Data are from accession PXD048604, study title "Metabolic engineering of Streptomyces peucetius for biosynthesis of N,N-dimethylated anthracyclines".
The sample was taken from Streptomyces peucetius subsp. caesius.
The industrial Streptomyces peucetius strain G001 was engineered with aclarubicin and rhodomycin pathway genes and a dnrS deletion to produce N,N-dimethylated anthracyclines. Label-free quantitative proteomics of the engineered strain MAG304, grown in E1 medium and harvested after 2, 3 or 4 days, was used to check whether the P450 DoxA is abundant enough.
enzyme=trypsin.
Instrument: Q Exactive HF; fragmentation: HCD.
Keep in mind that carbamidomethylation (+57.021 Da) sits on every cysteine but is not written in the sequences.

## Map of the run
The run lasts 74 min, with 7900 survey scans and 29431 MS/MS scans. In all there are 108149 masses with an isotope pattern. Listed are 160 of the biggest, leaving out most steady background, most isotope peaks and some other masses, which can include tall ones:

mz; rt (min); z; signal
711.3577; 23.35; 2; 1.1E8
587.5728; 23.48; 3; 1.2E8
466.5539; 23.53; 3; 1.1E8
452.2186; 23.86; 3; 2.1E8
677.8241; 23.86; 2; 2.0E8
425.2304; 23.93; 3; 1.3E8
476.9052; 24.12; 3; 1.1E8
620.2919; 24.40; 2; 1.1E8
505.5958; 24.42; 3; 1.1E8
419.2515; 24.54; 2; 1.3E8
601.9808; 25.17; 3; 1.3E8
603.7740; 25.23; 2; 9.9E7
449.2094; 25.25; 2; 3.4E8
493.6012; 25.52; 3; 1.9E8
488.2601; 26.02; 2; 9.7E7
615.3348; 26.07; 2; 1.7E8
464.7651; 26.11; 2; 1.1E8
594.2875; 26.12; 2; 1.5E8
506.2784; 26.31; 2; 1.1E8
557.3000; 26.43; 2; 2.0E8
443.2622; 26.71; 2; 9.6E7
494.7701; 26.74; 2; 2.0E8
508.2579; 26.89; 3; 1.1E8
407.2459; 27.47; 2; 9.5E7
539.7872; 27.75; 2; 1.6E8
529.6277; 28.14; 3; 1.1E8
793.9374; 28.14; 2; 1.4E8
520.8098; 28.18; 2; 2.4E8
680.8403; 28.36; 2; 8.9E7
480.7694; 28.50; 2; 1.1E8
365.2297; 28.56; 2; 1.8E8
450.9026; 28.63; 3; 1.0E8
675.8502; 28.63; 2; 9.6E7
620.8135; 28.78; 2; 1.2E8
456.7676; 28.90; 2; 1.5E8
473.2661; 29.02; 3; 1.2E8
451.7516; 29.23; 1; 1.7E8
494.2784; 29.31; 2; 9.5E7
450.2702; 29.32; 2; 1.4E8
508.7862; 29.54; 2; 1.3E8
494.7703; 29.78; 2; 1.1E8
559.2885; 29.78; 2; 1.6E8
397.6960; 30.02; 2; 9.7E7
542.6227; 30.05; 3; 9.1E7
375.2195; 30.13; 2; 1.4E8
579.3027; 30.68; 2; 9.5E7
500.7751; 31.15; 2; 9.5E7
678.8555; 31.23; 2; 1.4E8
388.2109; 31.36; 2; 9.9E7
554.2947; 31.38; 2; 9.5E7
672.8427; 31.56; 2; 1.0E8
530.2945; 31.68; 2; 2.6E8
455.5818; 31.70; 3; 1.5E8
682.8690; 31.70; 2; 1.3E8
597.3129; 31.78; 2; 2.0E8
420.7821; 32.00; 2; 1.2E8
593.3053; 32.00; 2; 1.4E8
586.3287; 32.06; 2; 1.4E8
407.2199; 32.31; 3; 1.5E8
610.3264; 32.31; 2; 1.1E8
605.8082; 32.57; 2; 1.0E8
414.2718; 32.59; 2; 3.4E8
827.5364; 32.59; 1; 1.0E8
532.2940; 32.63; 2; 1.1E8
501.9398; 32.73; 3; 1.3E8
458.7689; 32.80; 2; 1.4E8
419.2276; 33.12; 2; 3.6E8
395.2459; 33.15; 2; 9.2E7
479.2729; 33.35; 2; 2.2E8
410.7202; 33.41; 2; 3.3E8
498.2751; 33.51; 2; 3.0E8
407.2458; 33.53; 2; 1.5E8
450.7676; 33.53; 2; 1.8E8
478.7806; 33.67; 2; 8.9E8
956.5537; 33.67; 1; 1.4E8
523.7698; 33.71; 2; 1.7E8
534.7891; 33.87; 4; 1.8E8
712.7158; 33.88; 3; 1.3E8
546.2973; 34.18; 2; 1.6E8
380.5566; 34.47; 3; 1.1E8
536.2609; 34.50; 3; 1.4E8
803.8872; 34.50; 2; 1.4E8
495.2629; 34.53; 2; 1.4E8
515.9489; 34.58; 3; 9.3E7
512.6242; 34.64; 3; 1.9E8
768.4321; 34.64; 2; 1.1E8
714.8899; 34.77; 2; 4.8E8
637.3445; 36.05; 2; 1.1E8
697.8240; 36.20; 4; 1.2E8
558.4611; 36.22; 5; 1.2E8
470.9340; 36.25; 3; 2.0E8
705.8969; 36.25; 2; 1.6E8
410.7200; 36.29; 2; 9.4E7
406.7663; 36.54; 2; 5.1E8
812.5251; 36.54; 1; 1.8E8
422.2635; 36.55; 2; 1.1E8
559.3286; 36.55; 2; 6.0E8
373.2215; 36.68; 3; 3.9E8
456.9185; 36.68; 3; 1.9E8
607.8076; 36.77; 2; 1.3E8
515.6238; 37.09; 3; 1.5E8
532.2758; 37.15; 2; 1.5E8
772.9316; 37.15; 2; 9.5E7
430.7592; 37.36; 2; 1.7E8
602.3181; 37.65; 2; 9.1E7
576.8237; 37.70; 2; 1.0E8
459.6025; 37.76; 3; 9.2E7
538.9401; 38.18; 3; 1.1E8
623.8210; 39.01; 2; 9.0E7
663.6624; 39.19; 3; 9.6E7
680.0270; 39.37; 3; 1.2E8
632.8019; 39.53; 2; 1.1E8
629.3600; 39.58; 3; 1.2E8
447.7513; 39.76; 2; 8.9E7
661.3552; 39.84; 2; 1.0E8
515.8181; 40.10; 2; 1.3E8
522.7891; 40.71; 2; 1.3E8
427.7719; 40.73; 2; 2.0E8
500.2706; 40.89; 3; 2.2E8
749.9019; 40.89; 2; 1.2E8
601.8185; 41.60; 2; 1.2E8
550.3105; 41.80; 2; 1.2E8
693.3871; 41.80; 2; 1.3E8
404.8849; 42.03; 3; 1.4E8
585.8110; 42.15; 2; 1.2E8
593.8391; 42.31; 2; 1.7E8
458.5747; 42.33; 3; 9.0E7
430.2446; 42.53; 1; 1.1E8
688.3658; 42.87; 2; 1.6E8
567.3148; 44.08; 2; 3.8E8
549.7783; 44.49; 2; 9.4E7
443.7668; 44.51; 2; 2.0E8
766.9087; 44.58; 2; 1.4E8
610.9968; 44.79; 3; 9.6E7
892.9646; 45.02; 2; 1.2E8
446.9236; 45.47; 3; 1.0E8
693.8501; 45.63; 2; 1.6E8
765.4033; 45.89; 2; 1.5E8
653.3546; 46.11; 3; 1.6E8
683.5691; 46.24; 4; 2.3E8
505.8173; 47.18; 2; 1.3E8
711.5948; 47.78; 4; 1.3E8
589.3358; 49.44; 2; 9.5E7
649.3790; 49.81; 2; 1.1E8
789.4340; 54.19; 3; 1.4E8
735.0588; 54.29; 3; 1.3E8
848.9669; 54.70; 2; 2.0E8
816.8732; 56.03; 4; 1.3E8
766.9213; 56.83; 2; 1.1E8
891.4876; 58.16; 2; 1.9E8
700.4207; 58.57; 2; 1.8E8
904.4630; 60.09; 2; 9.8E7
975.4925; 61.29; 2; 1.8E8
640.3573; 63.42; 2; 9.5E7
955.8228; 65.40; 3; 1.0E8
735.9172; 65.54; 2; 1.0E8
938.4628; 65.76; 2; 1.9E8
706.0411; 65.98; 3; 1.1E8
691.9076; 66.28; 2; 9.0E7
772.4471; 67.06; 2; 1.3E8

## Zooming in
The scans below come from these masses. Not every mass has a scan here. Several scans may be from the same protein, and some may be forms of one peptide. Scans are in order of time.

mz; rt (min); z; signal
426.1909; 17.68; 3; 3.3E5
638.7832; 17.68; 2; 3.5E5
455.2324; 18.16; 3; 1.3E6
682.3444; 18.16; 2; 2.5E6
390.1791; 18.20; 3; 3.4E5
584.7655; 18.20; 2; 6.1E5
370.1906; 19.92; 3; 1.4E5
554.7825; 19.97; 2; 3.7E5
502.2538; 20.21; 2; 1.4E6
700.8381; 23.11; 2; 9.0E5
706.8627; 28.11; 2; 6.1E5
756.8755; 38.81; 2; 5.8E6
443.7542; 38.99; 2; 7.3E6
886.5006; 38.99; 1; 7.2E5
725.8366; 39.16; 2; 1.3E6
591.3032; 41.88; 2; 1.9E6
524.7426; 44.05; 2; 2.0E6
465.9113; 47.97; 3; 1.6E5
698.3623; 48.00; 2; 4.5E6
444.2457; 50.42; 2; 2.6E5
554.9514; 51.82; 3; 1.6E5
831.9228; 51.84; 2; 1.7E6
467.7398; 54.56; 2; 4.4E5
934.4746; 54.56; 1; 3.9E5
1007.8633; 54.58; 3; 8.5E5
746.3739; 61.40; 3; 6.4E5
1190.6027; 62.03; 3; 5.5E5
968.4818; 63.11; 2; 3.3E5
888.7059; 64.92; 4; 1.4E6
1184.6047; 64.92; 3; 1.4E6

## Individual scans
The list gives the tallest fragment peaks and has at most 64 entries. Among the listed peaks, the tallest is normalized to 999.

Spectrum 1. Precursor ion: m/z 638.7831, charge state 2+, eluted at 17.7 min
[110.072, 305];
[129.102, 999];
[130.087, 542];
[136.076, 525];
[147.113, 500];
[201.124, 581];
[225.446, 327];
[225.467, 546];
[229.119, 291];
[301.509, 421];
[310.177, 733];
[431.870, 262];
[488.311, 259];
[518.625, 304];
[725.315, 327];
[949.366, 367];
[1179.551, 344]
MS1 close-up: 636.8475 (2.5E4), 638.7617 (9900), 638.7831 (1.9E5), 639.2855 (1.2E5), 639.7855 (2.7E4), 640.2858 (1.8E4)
Best hit: EVAHDHYDYK
Assignment confidence: 0.90
Protein: Exodeoxyribonuclease III (OGH68_30720, A0ABY6IEH3)
Peaks accounted for: y1 at 147.113; y2 at 310.177; y5 at 725.315; b2 at 229.119; y1-H2O at 129.102; y1-NH3 at 130.087; b8-H2O at 949.366; a2 at 201.124; H immonium at 110.072; Y immonium at 136.076

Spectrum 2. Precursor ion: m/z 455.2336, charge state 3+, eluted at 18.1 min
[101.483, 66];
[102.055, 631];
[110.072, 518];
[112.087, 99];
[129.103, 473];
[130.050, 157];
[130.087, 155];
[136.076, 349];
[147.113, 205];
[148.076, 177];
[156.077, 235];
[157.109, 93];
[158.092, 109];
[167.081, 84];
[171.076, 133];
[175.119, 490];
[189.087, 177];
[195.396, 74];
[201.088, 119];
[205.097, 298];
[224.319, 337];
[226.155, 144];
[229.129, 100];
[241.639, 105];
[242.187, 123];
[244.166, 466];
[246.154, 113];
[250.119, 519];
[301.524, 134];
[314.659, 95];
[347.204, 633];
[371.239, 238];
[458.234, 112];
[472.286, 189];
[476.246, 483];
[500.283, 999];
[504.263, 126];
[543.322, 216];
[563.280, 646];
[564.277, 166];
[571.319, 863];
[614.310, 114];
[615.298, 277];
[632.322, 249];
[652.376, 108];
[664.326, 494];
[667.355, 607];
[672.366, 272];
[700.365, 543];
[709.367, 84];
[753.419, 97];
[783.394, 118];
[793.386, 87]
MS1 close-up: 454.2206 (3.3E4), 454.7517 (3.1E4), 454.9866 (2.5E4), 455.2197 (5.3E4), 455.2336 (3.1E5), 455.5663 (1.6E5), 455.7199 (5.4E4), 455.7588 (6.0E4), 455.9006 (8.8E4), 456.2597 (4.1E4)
Best hit: RLTEAETSETAR
Assignment confidence: 0.99
Peaks accounted for: y1 at 175.119; y2 at 246.154; y3 at 347.204; y4 at 476.246; y5 at 563.280; y6 at 664.326; b3 at 371.239; b4 at 500.283; b5 at 571.319; b6 at 700.365; y1-H2O at 157.109; y1-NH3 at 158.092; y2-NH3 at 229.129; y4-H2O at 458.234; b4-H2O^2 at 241.639; b7-H2O at 783.394; a4 at 472.286; a5 at 543.322; a6 at 672.366; internal-TS-H2O at 171.076; internal-TS at 189.087; internal-EA at 201.088; E immonium at 102.055; R-NH3 immonium at 112.087

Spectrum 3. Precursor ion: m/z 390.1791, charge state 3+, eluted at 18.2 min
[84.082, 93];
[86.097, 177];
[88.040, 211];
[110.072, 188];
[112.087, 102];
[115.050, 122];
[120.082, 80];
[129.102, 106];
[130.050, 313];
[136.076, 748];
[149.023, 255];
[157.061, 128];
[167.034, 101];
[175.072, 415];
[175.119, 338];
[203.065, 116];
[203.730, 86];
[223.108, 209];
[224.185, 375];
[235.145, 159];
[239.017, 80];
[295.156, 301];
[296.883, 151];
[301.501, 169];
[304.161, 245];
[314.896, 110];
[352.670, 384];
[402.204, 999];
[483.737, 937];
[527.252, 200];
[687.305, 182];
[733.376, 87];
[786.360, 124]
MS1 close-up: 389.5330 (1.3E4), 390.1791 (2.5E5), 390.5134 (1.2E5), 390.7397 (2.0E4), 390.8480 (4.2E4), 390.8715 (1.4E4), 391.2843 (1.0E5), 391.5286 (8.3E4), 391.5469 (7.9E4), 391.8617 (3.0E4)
Best hit: DSYVDREER
Assignment confidence: 0.99
Protein: Exodeoxyribonuclease III (OGH68_30720, A0ABY6IEH3)
Peaks accounted for: y1 at 175.119; y2 at 304.161; y4^2 at 295.156; y5^2 at 352.670; y6^2 at 402.204; y7^2 at 483.737; y8^2 at 527.252; b2 at 203.065; y5-NH3 at 687.305; a1 at 88.040; a2 at 175.072; R-NH3 immonium at 112.087; Y immonium at 136.076

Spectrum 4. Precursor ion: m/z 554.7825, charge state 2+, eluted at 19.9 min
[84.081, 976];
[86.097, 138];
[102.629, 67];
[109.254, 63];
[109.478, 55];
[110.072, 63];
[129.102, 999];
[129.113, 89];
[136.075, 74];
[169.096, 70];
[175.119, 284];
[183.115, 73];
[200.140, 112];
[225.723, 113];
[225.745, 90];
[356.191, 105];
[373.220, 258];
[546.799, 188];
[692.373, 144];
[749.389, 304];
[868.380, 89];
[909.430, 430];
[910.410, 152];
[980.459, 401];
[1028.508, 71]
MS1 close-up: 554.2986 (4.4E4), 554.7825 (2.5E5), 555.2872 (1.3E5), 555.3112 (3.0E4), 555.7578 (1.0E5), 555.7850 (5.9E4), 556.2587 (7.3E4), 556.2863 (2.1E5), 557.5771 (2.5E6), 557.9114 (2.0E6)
Best hit: KACGGYVPTR
Assignment confidence: 0.99
Peaks accounted for: y1 at 175.119; y3 at 373.220; y6 at 692.373; y7 at 749.389; y8 at 909.430; y9 at 980.459; b2 at 200.140; y3-NH3 at 356.191; b2-NH3 at 183.115; K-NH3 immonium at 84.081; R immonium at 129.113; Y immonium at 136.075

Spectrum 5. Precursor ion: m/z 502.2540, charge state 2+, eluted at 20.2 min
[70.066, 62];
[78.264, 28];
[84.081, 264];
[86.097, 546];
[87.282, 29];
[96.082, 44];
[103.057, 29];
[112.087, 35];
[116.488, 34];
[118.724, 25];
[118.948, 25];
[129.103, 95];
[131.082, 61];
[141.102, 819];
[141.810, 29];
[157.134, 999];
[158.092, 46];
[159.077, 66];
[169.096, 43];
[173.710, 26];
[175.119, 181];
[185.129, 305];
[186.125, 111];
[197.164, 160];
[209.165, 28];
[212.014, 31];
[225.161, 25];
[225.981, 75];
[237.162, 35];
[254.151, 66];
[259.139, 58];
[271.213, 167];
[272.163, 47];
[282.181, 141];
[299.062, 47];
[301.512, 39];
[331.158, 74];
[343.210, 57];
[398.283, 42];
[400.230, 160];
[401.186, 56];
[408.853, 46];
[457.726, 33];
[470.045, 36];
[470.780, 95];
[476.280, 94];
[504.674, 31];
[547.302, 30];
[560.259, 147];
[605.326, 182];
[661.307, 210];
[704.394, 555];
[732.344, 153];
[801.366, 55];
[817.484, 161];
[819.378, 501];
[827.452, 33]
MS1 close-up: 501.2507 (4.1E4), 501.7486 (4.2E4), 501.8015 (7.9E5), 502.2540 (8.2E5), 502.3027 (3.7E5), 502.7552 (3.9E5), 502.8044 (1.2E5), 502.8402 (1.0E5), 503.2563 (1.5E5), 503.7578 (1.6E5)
Best hit: AISATCGPAR
Assignment confidence: 0.99
Protein: Exodeoxyribonuclease III (OGH68_30720, A0ABY6IEH3)
Peaks accounted for: y1 at 175.119; y3 at 343.210; y4 at 400.230; y5 at 560.259; y6^2 at 331.158; y7 at 732.344; y8 at 819.378; b2 at 185.129; b3 at 272.163; b7 at 661.307; y1-NH3 at 158.092; y8-H2O at 801.366; y8-H2O^2 at 401.186; y9-H2O^2 at 457.726; b3-H2O at 254.151; a2 at 157.134; internal-SA-CO at 131.082; internal-PA-CO at 141.102; internal-SA at 159.077; internal-PA at 169.096; P immonium at 70.066; L/I immonium at 86.097; R-NH3 immonium at 112.087

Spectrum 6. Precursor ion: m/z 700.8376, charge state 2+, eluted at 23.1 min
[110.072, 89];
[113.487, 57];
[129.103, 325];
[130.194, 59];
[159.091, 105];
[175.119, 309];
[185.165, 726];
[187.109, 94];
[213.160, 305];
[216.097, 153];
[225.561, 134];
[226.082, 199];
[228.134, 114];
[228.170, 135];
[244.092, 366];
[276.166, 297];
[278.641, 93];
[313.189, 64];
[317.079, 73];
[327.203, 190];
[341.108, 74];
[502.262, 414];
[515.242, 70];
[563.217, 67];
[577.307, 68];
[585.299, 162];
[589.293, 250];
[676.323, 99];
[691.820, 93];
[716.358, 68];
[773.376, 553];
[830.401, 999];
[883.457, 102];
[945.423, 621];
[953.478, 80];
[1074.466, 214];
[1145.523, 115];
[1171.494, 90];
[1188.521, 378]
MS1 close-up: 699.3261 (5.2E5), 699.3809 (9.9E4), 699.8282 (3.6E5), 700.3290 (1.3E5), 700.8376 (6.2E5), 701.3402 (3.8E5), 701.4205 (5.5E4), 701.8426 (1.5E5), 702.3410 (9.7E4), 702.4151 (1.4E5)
Best hit: VLNEDGPSSPETR
Assignment confidence: 0.99
Peaks accounted for: y1 at 175.119; y2 at 276.166; y4 at 502.262; y5 at 589.293; y6 at 676.323; y7 at 773.376; y8 at 830.401; y9 at 945.423; y10 at 1074.466; y11 at 1188.521; b2 at 213.160; b3 at 327.203; y11-NH3 at 1171.494; a2 at 185.165; precursor-H2O^2 at 691.820; internal-NE-CO at 216.097; internal-NE-H2O at 226.082; internal-LN at 228.134; internal-NE at 244.092

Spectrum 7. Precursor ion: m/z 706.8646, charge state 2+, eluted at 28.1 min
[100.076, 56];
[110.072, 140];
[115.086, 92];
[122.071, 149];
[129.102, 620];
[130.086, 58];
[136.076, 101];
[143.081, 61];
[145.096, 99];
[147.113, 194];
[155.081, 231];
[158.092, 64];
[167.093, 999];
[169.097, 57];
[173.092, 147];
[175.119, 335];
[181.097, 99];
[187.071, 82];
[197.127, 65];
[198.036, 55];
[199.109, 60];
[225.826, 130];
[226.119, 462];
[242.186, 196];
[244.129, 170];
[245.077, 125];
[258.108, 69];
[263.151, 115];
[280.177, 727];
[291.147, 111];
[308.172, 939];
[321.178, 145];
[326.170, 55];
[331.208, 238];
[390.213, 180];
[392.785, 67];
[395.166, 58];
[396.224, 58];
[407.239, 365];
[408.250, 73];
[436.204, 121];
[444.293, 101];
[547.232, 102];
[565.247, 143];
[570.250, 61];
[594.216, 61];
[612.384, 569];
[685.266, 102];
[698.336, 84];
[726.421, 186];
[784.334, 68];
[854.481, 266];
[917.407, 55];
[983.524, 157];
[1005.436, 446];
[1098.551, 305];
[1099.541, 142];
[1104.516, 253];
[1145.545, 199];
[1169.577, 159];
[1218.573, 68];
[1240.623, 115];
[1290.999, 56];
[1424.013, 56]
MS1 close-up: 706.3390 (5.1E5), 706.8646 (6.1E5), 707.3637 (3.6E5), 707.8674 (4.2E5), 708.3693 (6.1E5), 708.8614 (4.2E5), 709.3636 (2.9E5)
Best hit: ATAADEQNPALGVR
Assignment confidence: 0.99
Peaks accounted for: y1 at 175.119; y3 at 331.208; y4 at 444.293; y6 at 612.384; y7 at 726.421; y8 at 854.481; y9 at 983.524; y10 at 1098.551; y11 at 1169.577; y12 at 1240.623; b2 at 173.092; b3 at 244.129; y1-NH3 at 158.092; b2-H2O at 155.081; b3-H2O at 226.119; a2 at 145.096; internal-AAD at 258.108; internal-NPAL at 396.224

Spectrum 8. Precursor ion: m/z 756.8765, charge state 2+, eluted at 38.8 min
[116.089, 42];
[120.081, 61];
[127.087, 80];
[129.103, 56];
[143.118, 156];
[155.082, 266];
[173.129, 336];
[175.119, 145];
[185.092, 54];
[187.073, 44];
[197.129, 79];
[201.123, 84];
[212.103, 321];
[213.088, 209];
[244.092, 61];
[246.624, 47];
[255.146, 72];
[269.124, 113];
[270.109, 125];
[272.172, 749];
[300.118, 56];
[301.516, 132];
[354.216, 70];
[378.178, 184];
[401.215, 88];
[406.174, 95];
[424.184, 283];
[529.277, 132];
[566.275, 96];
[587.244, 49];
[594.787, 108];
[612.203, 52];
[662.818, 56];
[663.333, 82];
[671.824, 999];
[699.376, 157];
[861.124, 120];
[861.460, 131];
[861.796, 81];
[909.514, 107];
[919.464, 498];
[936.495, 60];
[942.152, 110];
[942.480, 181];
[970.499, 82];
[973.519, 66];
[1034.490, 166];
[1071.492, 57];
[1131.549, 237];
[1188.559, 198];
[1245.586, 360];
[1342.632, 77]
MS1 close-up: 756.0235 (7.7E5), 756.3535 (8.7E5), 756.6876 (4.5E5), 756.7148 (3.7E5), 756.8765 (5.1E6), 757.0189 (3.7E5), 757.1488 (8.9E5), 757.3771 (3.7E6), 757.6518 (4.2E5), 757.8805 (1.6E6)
Best hit: GLPGGPDYGGLQEPR
Assignment confidence: 0.99
Protein: Exodeoxyribonuclease III (OGH68_30720, A0ABY6IEH3)
Peaks accounted for: y1 at 175.119; y2 at 272.172; y3 at 401.215; y4 at 529.277; y6 at 699.376; y8 at 919.464; y9 at 1034.490; y10 at 1131.549; y10^2 at 566.275; y11 at 1188.559; y11^2 at 594.787; y12 at 1245.586; y13 at 1342.632; y13^2 at 671.824; y2-NH3 at 255.146; y13-H2O^2 at 662.818; a2 at 143.118; internal-PG-CO at 127.087; internal-PG at 155.082; internal-PD-CO at 185.092; internal-PGG at 212.103; internal-PD at 213.088; internal-GPD at 270.109; internal-PGGPD at 424.184; internal-PGGPDY at 587.244

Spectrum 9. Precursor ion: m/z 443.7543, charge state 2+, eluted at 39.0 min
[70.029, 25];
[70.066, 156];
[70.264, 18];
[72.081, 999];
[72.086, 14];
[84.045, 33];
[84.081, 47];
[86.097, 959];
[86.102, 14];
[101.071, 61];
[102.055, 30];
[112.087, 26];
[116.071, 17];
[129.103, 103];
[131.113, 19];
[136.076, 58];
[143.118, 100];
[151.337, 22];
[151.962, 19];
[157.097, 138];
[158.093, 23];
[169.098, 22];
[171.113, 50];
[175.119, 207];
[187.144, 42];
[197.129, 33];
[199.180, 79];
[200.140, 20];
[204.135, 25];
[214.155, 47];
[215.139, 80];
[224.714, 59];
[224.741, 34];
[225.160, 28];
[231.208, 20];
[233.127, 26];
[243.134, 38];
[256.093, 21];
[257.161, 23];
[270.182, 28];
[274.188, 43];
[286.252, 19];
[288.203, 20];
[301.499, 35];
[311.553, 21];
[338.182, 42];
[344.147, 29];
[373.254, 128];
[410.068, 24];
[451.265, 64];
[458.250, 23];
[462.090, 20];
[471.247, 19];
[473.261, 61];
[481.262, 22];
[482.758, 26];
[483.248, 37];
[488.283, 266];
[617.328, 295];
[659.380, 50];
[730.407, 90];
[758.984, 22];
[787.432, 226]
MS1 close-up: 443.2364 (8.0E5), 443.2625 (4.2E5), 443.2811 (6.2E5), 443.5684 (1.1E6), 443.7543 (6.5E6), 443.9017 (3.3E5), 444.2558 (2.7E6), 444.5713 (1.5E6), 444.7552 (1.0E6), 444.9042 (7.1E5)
Best hit: VGLEDVVR
Assignment confidence: 0.99
Protein: Exodeoxyribonuclease III (OGH68_30720, A0ABY6IEH3)
Peaks accounted for: y1 at 175.119; y2 at 274.188; y3 at 373.254; y4 at 488.283; y5 at 617.328; y6 at 730.407; y7 at 787.432; b2 at 157.097; b3 at 270.182; y1-NH3 at 158.093; y2-NH3 at 257.161; a2 at 129.103; internal-GL-CO at 143.118; internal-GL at 171.113; internal-LE-CO at 215.139; internal-LE at 243.134; internal-EDV at 344.147; V immonium at 72.081; E-H2O immonium at 84.045; L/I immonium at 86.097; E immonium at 102.055; R-NH3 immonium at 112.087

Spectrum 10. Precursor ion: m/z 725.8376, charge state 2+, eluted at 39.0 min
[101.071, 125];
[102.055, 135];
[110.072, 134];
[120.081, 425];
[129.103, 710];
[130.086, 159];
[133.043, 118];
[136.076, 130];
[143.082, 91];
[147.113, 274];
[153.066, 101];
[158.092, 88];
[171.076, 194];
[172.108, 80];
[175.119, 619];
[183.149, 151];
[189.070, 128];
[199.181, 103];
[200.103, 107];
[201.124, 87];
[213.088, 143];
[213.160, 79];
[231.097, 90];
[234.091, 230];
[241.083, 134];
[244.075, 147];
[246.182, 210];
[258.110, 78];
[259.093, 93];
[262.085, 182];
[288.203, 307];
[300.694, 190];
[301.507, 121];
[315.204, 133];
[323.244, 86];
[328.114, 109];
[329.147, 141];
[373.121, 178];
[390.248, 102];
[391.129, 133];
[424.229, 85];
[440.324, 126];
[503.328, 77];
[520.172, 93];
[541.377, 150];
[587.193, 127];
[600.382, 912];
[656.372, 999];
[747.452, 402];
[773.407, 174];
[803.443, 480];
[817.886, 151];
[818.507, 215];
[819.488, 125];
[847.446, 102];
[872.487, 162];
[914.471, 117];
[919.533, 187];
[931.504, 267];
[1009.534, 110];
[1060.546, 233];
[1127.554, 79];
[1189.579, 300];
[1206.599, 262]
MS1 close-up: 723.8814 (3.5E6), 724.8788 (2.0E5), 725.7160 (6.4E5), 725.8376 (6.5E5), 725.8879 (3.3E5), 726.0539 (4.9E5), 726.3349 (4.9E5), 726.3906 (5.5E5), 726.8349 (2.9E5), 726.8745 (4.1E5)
Best hit: CTEEQFPAAELR
Assignment confidence: 0.99
Protein: Exodeoxyribonuclease III (OGH68_30720, A0ABY6IEH3)
Peaks accounted for: y1 at 175.119; y2 at 288.203; y6 at 656.372; y7 at 803.443; y8 at 931.504; y9 at 1060.546; y10 at 1189.579; b2 at 262.085; b3 at 391.129; b4 at 520.172; y1-NH3 at 158.092; y8-NH3 at 914.471; b2-H2O at 244.075; b3-H2O at 373.121; a1 at 133.043; a2 at 234.091; Q immonium at 101.071; E immonium at 102.055; F immonium at 120.081
Probable co-eluting peptide: KIVVTPDDGSDETAFPISKR, charge 3, m/z 725.72; its peaks: y3 at 390.248; b4 at 440.324; y4 at 503.328; y5 at 600.382; y6 at 747.452; y8 at 919.533; b11 at 1127.554

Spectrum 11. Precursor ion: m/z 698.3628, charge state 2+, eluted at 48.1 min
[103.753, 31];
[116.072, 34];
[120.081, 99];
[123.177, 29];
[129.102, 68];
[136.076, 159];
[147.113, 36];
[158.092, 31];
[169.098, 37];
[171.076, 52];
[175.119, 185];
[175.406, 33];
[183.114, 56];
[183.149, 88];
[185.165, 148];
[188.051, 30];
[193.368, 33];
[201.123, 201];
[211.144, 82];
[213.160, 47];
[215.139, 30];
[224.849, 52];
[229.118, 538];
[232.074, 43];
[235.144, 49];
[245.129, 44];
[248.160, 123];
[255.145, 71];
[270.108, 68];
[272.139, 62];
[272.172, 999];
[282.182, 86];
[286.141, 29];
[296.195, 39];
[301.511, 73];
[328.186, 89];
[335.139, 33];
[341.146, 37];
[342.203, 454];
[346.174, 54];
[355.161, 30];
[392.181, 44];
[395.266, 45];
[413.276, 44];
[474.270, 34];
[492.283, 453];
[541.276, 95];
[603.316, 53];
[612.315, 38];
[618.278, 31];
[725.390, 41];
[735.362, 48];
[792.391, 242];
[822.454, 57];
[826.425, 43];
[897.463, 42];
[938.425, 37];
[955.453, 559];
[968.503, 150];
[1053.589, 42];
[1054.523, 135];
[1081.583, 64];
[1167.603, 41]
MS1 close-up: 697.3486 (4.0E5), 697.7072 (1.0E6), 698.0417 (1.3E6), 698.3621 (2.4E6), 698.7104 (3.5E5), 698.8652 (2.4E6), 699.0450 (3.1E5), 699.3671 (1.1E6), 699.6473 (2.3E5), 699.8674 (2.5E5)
Best hit: IDLVYGNEPFTK
Assignment confidence: 0.99
Protein: Exodeoxyribonuclease III (OGH68_30720, A0ABY6IEH3)
Peaks accounted for: y1 at 147.113; y2 at 248.160; y4 at 492.283; y6 at 735.362; y7 at 792.391; y8 at 955.453; y9 at 1054.523; y10 at 1167.603; b2 at 229.118; b3 at 342.203; y1-H2O at 129.102; y4-H2O at 474.270; y5-H2O at 603.316; y8-NH3 at 938.425; a2 at 201.123; internal-LV-CO at 185.165; internal-LV at 213.160; internal-PF at 245.129; internal-DLV at 328.186; internal-NEP at 341.146; internal-PFT at 346.174; F immonium at 120.081; Y immonium at 136.076

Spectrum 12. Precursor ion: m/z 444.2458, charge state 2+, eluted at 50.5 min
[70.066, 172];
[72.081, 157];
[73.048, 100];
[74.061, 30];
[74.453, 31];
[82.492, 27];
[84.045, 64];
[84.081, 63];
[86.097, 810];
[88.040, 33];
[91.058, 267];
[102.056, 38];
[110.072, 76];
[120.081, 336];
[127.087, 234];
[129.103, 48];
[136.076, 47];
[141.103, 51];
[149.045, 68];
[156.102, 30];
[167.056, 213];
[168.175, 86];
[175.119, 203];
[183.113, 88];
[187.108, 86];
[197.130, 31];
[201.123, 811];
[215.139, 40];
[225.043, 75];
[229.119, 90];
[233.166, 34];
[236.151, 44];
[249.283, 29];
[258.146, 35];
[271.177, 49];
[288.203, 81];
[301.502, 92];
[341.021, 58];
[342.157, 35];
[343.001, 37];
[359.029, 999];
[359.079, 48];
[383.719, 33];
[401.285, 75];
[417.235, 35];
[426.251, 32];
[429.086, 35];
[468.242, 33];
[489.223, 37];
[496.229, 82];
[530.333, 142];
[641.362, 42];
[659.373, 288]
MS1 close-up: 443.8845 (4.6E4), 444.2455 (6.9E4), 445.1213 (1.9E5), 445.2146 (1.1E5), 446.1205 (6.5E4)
Best hit: DLEELLR
Assignment confidence: 0.99
Peaks accounted for: y1 at 175.119; y2 at 288.203; y3 at 401.285; y4 at 530.333; y5 at 659.373; b2 at 229.119; y2-NH3 at 271.177; y5-H2O at 641.362; a1 at 88.040; a2 at 201.123; E-H2O immonium at 84.045; L/I immonium at 86.097; E immonium at 102.056

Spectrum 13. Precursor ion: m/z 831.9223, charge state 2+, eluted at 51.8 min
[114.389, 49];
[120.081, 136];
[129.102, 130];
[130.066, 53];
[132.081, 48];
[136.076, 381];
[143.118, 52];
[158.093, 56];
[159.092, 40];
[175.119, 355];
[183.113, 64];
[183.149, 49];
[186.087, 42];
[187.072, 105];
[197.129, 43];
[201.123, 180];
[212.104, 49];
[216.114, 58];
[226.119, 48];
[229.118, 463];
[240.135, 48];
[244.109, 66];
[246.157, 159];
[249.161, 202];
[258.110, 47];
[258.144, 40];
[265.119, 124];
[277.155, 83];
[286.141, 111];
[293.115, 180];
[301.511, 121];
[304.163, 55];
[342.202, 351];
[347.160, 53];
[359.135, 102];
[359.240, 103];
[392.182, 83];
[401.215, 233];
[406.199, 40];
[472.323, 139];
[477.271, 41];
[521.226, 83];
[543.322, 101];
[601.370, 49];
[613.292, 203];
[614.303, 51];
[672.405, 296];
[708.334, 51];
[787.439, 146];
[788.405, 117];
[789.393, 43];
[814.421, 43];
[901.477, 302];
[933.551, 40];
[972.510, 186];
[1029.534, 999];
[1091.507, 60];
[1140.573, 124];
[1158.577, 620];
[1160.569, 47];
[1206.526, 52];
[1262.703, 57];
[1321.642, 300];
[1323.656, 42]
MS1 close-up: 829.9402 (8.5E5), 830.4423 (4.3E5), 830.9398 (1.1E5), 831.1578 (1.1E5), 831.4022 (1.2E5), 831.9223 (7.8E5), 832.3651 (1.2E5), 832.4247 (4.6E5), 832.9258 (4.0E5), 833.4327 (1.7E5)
Best hit: IDLYEGANDAELLAR
Assignment confidence: 0.99
Peaks accounted for: y1 at 175.119; y2 at 246.157; y3 at 359.240; y4 at 472.323; y5 at 601.370; y6 at 672.405; y7 at 787.439; y8 at 901.477; y9 at 972.510; y10 at 1029.534; y11 at 1158.577; y12 at 1321.642; b2 at 229.118; b3 at 342.202; y1-NH3 at 158.093; y11-H2O at 1140.573; a2 at 201.123; internal-AN at 186.087; internal-EG at 187.072; internal-LY-CO at 249.161; internal-EGA at 258.110; internal-YE-CO at 265.119; internal-LY at 277.155; internal-YE at 293.115; internal-DLY at 392.182; internal-LYE at 406.199; internal-DLYE at 521.226; Y immonium at 136.076

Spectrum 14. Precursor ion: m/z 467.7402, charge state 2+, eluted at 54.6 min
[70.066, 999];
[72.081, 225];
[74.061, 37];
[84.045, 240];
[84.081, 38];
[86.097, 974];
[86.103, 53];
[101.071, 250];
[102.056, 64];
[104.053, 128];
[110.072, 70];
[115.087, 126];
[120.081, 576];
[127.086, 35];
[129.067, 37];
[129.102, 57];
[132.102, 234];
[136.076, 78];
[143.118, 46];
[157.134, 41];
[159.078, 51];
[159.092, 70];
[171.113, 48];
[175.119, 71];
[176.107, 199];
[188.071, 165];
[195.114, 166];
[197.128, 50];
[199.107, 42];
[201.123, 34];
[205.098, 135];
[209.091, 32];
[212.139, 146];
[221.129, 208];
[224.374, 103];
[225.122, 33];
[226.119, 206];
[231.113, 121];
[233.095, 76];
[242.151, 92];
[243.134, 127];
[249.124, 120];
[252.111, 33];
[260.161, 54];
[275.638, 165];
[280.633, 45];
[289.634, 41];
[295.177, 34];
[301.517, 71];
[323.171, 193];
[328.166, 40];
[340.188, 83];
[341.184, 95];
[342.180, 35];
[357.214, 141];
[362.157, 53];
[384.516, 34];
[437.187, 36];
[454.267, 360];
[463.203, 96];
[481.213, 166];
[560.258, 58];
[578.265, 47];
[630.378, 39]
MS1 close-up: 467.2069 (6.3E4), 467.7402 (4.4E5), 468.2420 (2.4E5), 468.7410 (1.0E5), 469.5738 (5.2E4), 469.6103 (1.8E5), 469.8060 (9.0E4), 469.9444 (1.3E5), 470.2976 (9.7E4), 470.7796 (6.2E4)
Best hit: FTMTPPQL
Assignment confidence: 0.99
Peaks accounted for: y1 at 132.102; y2 at 260.161; y3 at 357.214; y4 at 454.267; b2 at 249.124; b4 at 481.213; b5 at 578.265; y2-H2O at 242.151; y2-NH3 at 243.134; y3-NH3 at 340.188; b2-H2O at 231.113; b3-H2O at 362.157; b4-H2O at 463.203; b5-H2O at 560.258; a2 at 221.129; internal-TP-CO at 171.113; internal-PP at 195.114; internal-TP at 199.107; internal-PQ at 226.119; internal-TM at 233.095; internal-PPQ at 323.171; P immonium at 70.066; T immonium at 74.061; Q-NH3 immonium at 84.045; L/I immonium at 86.097; Q immonium at 101.071; M immonium at 104.053; F immonium at 120.081

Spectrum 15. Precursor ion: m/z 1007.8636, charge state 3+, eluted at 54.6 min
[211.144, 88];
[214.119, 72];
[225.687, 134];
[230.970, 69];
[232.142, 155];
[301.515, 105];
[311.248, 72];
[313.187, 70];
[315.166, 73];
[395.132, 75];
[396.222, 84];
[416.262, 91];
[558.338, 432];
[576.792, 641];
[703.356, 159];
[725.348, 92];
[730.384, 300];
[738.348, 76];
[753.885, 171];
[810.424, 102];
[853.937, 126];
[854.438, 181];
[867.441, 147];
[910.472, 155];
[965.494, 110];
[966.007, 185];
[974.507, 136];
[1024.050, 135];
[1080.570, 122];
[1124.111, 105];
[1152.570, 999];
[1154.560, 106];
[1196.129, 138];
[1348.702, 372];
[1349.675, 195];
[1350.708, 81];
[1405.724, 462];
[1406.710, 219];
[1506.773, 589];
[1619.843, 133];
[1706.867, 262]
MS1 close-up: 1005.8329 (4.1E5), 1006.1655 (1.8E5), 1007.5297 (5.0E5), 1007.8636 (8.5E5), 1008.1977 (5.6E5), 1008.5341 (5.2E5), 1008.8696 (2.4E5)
Best hit: GVVGTTDGSSLVQLSITGPVPTSHGDAAALGR with an M+1 precursor
Assignment confidence: 0.99
Peaks accounted for: y2 at 232.142; y4 at 416.262; y6 at 558.338; y8 at 730.384; y9 at 867.441; y12 at 1152.570; y12^2 at 576.792; y14 at 1348.702; y15 at 1405.724; y15^2 at 703.356; y16 at 1506.773; y16^2 at 753.885; y17 at 1619.843; y17^2 at 810.424; y18 at 1706.867; y18^2 at 853.937; y19^2 at 910.472; y20^2 at 974.507; y21^2 at 1024.050; y23^2 at 1124.111; y25^2 at 1196.129; b4 at 313.187; y20-H2O^2 at 965.494; y20-NH3^2 at 966.007; b5-H2O at 396.222; internal-AAA at 214.119; y18^2 isotope at 854.438

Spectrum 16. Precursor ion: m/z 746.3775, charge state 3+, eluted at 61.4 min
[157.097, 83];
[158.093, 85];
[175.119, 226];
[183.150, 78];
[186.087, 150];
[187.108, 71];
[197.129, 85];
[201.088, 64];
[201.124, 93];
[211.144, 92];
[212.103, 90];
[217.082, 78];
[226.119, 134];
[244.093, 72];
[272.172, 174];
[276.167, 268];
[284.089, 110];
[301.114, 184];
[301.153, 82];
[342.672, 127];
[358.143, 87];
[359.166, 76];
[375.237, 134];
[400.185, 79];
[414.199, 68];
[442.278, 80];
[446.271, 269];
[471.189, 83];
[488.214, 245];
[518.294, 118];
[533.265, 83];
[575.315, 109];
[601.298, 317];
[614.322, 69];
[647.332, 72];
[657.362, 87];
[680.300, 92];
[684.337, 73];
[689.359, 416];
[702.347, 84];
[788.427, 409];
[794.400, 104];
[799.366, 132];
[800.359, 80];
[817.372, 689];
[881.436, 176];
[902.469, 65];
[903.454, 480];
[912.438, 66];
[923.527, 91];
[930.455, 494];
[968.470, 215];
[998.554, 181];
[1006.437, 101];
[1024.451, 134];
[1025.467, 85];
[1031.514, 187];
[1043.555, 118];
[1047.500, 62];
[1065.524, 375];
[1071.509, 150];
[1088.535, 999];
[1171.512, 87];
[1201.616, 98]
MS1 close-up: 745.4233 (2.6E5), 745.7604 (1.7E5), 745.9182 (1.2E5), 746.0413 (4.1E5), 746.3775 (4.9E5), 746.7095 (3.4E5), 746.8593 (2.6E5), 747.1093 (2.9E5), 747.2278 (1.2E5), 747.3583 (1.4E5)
Best hit: no peptide assigned

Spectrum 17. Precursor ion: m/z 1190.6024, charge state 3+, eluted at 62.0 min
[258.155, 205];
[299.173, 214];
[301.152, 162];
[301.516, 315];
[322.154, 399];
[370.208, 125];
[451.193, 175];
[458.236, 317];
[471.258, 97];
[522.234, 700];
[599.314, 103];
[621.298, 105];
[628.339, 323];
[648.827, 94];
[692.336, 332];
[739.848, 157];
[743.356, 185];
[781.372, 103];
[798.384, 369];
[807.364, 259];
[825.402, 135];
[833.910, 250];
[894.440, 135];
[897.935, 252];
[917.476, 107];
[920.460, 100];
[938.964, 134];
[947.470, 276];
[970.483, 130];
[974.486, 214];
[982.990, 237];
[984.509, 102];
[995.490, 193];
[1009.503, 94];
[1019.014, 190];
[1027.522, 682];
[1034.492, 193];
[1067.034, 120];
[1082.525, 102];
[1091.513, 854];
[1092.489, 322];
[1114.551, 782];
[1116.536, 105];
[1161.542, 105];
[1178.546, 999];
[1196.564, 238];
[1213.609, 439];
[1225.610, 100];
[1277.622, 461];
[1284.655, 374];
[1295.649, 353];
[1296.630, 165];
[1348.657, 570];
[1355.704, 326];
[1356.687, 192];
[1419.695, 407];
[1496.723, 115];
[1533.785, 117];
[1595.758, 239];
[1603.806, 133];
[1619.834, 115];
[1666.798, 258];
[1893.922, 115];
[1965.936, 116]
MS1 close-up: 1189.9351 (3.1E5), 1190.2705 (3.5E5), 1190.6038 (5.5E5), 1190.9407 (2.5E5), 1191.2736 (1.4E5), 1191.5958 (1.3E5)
Best hit: AATNLQSHATSNVSNVAQVAALAAVSGNLDAVAEM(ox)R with an M+2 precursor
Assignment confidence: 0.99
Peaks accounted for: y2 at 322.154; y3 at 451.193; y4 at 522.234; y5 at 621.298; y6 at 692.336; y7 at 807.364; y8 at 920.460; y9 at 1034.492; y10 at 1091.513; y11 at 1178.546; y12 at 1277.622; y13 at 1348.657; y14 at 1419.695; y16 at 1603.806; b5 at 471.258; b6 at 599.314; b9 at 894.440; b10 at 995.490; b11 at 1082.525; b12 at 1196.564; b13 at 1295.649; b15 at 1496.723; b16 at 1595.758; b16^2 at 798.384; b17 at 1666.798; b17^2 at 833.910; b18^2 at 897.935; b19 at 1893.922; b19^2 at 947.470; b20^2 at 982.990; y2-CH4SO at 258.155; y4-CH4SO at 458.236; y6-CH4SO at 628.339; y11-CH4SO at 1114.551; y11-NH3 at 1161.542; y12-CH4SO at 1213.609; y13-CH4SO at 1284.655; y21-H2O^2 at 1027.522; b15-H2O^2 at 739.848; b17-NH3^2 at 825.402; b19-NH3^2 at 938.964; b20-NH3^2 at 974.486; b21-H2O^2 at 1009.503; internal-VAQ at 299.173; internal-SNV at 301.152; internal-AQVA at 370.208

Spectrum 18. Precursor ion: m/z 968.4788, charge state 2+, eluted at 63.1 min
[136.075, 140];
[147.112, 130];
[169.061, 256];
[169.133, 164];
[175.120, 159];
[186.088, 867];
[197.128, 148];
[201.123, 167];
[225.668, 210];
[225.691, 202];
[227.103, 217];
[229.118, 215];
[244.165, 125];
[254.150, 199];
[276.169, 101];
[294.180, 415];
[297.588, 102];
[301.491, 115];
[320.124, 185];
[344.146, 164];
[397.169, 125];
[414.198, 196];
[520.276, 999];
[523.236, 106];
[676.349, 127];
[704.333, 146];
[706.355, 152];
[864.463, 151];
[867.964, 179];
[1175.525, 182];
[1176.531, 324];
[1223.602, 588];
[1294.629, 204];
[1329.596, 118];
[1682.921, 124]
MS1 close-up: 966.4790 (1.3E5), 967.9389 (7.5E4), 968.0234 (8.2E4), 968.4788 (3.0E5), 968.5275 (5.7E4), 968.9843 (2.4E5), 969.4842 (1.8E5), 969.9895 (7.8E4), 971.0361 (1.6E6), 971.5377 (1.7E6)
Best hit: GQIDLDAPVGTYWPEFK
Assignment confidence: 0.99
Protein: Beta-lactamase family protein (OGH68_14645, A0ABY6I9R5)
Peaks accounted for: y1 at 147.112; y2 at 294.180; y4 at 520.276; y5 at 706.355; y10 at 1223.602; b2 at 186.088; b4 at 414.198; y2-H2O at 276.169; b2-NH3 at 169.061; b4-NH3 at 397.169; internal-PV-CO at 169.133; internal-PV at 197.128; internal-ID-CO at 201.123; internal-PE at 227.103; internal-ID at 229.118; internal-PVG at 254.150; internal-DLD at 344.146; Y immonium at 136.075

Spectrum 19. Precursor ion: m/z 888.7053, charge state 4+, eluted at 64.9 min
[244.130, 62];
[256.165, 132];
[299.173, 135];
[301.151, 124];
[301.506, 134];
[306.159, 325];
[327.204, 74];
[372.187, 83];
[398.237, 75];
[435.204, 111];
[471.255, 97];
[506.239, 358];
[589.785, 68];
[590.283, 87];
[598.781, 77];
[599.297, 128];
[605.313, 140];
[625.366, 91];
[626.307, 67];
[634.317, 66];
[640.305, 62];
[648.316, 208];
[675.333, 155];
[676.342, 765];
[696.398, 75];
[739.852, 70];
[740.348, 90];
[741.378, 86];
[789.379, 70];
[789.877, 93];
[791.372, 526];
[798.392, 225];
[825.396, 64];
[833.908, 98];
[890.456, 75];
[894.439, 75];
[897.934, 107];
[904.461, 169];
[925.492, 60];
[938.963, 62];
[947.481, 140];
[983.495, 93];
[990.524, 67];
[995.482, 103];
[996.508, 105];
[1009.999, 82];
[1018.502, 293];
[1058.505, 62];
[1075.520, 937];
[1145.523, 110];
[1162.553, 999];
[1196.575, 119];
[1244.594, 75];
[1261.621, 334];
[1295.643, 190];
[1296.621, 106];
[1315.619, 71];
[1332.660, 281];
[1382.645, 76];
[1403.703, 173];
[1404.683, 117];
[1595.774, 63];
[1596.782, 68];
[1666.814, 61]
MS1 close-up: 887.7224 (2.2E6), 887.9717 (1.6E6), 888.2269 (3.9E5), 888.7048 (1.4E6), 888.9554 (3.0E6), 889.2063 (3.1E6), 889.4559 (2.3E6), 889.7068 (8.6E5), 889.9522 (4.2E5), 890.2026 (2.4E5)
Best hit: AATNLQSHATSNVSNVAQVAALAAVSGNLDAVAEMR
Assignment confidence: 0.99
Peaks accounted for: y2 at 306.159; y3 at 435.204; y4 at 506.239; y5 at 605.313; y6 at 676.342; y7 at 791.372; y8 at 904.461; y9 at 1018.502; y10 at 1075.520; y11 at 1162.553; y12 at 1261.621; y13 at 1332.660; y14 at 1403.703; b3 at 244.130; b5 at 471.255; b9 at 894.439; b10 at 995.482; b12 at 1196.575; b12^2 at 598.781; b13 at 1295.643; b13^2 at 648.316; b14 at 1382.645; b16 at 1595.774; b16^2 at 798.392; b17 at 1666.814; b17^2 at 833.908; b18^2 at 897.934; b19^2 at 947.481; y10-NH3 at 1058.505; y11-NH3 at 1145.523; y12-NH3 at 1244.594; y13-NH3 at 1315.619; b12-H2O^2 at 589.785; b12-NH3^2 at 590.283; b15-H2O^2 at 739.852; b15-NH3^2 at 740.348; b16-H2O^2 at 789.379; b16-NH3^2 at 789.877; b17-NH3^2 at 825.396; b19-NH3^2 at 938.963; b21-NH3^2 at 1009.999; internal-AAL at 256.165; internal-VAQ at 299.173; internal-SNV at 301.151; internal-AALA at 327.204; internal-SNVA at 372.187; internal-VAQV at 398.237; b16 isotope at 1596.782

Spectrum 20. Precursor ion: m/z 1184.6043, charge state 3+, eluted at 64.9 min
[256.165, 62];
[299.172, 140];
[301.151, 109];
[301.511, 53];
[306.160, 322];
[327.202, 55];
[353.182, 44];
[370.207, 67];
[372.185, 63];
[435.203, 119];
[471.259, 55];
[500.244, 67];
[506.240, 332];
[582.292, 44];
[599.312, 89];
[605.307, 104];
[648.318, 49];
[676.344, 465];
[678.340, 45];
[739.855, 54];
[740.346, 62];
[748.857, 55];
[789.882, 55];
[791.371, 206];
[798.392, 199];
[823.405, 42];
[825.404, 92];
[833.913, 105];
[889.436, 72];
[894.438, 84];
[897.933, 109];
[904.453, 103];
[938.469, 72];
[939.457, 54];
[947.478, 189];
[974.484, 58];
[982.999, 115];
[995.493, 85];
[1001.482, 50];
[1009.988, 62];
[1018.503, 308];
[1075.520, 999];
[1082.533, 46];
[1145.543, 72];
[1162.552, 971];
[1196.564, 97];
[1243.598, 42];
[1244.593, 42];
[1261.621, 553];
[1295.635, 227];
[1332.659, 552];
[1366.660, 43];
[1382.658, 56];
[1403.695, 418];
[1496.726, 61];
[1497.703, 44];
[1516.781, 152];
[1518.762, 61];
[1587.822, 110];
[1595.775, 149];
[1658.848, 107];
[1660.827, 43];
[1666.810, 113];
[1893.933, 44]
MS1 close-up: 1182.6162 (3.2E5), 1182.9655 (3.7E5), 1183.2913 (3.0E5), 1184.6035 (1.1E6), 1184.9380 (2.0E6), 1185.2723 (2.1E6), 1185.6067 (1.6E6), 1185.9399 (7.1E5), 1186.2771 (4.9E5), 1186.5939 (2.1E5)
Same neutral mass as scan 19, in a different charge state and at about the same time. The peaks in common include that scan's y7, y8, y9, y10, y11, y12, y13 and y14.
Best hit: AATNLQSHATSNVSNVAQVAALAAVSGNLDAVAEMR
Assignment confidence: 0.99
Peaks accounted for: y2 at 306.160; y3 at 435.203; y4 at 506.240; y5 at 605.307; y6 at 676.344; y7 at 791.371; y8 at 904.453; y9 at 1018.503; y10 at 1075.520; y11 at 1162.552; y12 at 1261.621; y13 at 1332.659; y14 at 1403.695; y15 at 1516.781; y16 at 1587.822; y17 at 1658.848; b5 at 471.259; b6 at 599.312; b8 at 823.405; b9 at 894.438; b10 at 995.493; b11 at 1082.533; b12 at 1196.564; b13 at 1295.635; b13^2 at 648.318; b14 at 1382.658; b15 at 1496.726; b15^2 at 748.857; b16 at 1595.775; b16^2 at 798.392; b17 at 1666.810; b17^2 at 833.913; b18^2 at 897.933; b19 at 1893.933; b19^2 at 947.478; b20^2 at 982.999; y9-NH3 at 1001.482; y12-H2O at 1243.598; y12-NH3 at 1244.593; b6-NH3 at 582.292; b15-H2O^2 at 739.855; b15-NH3^2 at 740.346; b16-NH3^2 at 789.882; b17-NH3^2 at 825.404; b18-NH3^2 at 889.436; b19-H2O^2 at 938.469; b20-NH3^2 at 974.484; b21-NH3^2 at 1009.988; internal-AAL at 256.165; internal-VAQ at 299.172; internal-SNV at 301.151; internal-AALA at 327.202; internal-AQVA at 370.207; internal-SNVA at 372.185

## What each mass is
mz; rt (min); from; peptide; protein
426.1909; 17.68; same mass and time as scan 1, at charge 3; EVAHDHYDYK; Exodeoxyribonuclease III (A0ABY6IEH3)
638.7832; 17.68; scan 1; EVAHDHYDYK; Exodeoxyribonuclease III (A0ABY6IEH3)
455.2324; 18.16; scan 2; RLTEAETSETAR; -
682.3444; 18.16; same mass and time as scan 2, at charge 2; RLTEAETSETAR; -
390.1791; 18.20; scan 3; DSYVDREER; Exodeoxyribonuclease III (A0ABY6IEH3)
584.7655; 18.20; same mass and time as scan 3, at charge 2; DSYVDREER; Exodeoxyribonuclease III (A0ABY6IEH3)
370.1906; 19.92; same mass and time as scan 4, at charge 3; KACGGYVPTR; -
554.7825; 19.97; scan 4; KACGGYVPTR; -
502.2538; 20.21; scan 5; AISATCGPAR; Exodeoxyribonuclease III (A0ABY6IEH3)
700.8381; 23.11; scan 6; VLNEDGPSSPETR; -
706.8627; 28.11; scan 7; ATAADEQNPALGVR; -
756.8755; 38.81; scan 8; GLPGGPDYGGLQEPR; Exodeoxyribonuclease III (A0ABY6IEH3)
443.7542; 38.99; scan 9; VGLEDVVR; Exodeoxyribonuclease III (A0ABY6IEH3)
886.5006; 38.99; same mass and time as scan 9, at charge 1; VGLEDVVR; Exodeoxyribonuclease III (A0ABY6IEH3)
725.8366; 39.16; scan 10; CTEEQFPAAELR; Exodeoxyribonuclease III (A0ABY6IEH3)
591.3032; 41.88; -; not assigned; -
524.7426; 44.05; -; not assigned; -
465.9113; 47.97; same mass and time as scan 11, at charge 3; IDLVYGNEPFTK; Exodeoxyribonuclease III (A0ABY6IEH3)
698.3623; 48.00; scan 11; IDLVYGNEPFTK; Exodeoxyribonuclease III (A0ABY6IEH3)
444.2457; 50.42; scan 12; DLEELLR; -
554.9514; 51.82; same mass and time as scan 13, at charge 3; IDLYEGANDAELLAR; -
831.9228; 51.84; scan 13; IDLYEGANDAELLAR; -
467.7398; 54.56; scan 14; FTMTPPQL; -
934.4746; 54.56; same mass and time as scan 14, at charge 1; FTMTPPQL; -
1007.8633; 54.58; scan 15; GVVGTTDGSSLVQLSITGPVPTSHGDAAALGR with an M+1 precursor; -
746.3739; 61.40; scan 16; not assigned; -
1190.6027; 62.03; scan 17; AATNLQSHATSNVSNVAQVAALAAVSGNLDAVAEM(ox)R with an M+2 precursor; -
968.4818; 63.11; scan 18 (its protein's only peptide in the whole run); GQIDLDAPVGTYWPEFK; Beta-lactamase family protein (A0ABY6I9R5) (rests on one peptide)
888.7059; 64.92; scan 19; AATNLQSHATSNVSNVAQVAALAAVSGNLDAVAEMR; -
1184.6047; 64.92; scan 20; AATNLQSHATSNVSNVAQVAALAAVSGNLDAVAEMR; -

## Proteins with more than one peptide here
- Scans 1, 3, 5, 8, 9, 10 and 11: 7 peptides of Exodeoxyribonuclease III (OGH68_30720, A0ABY6IEH3). These scans cover residues 37-48, 71-103, 114-123, 219-230 and 234-242 of its 259 residues.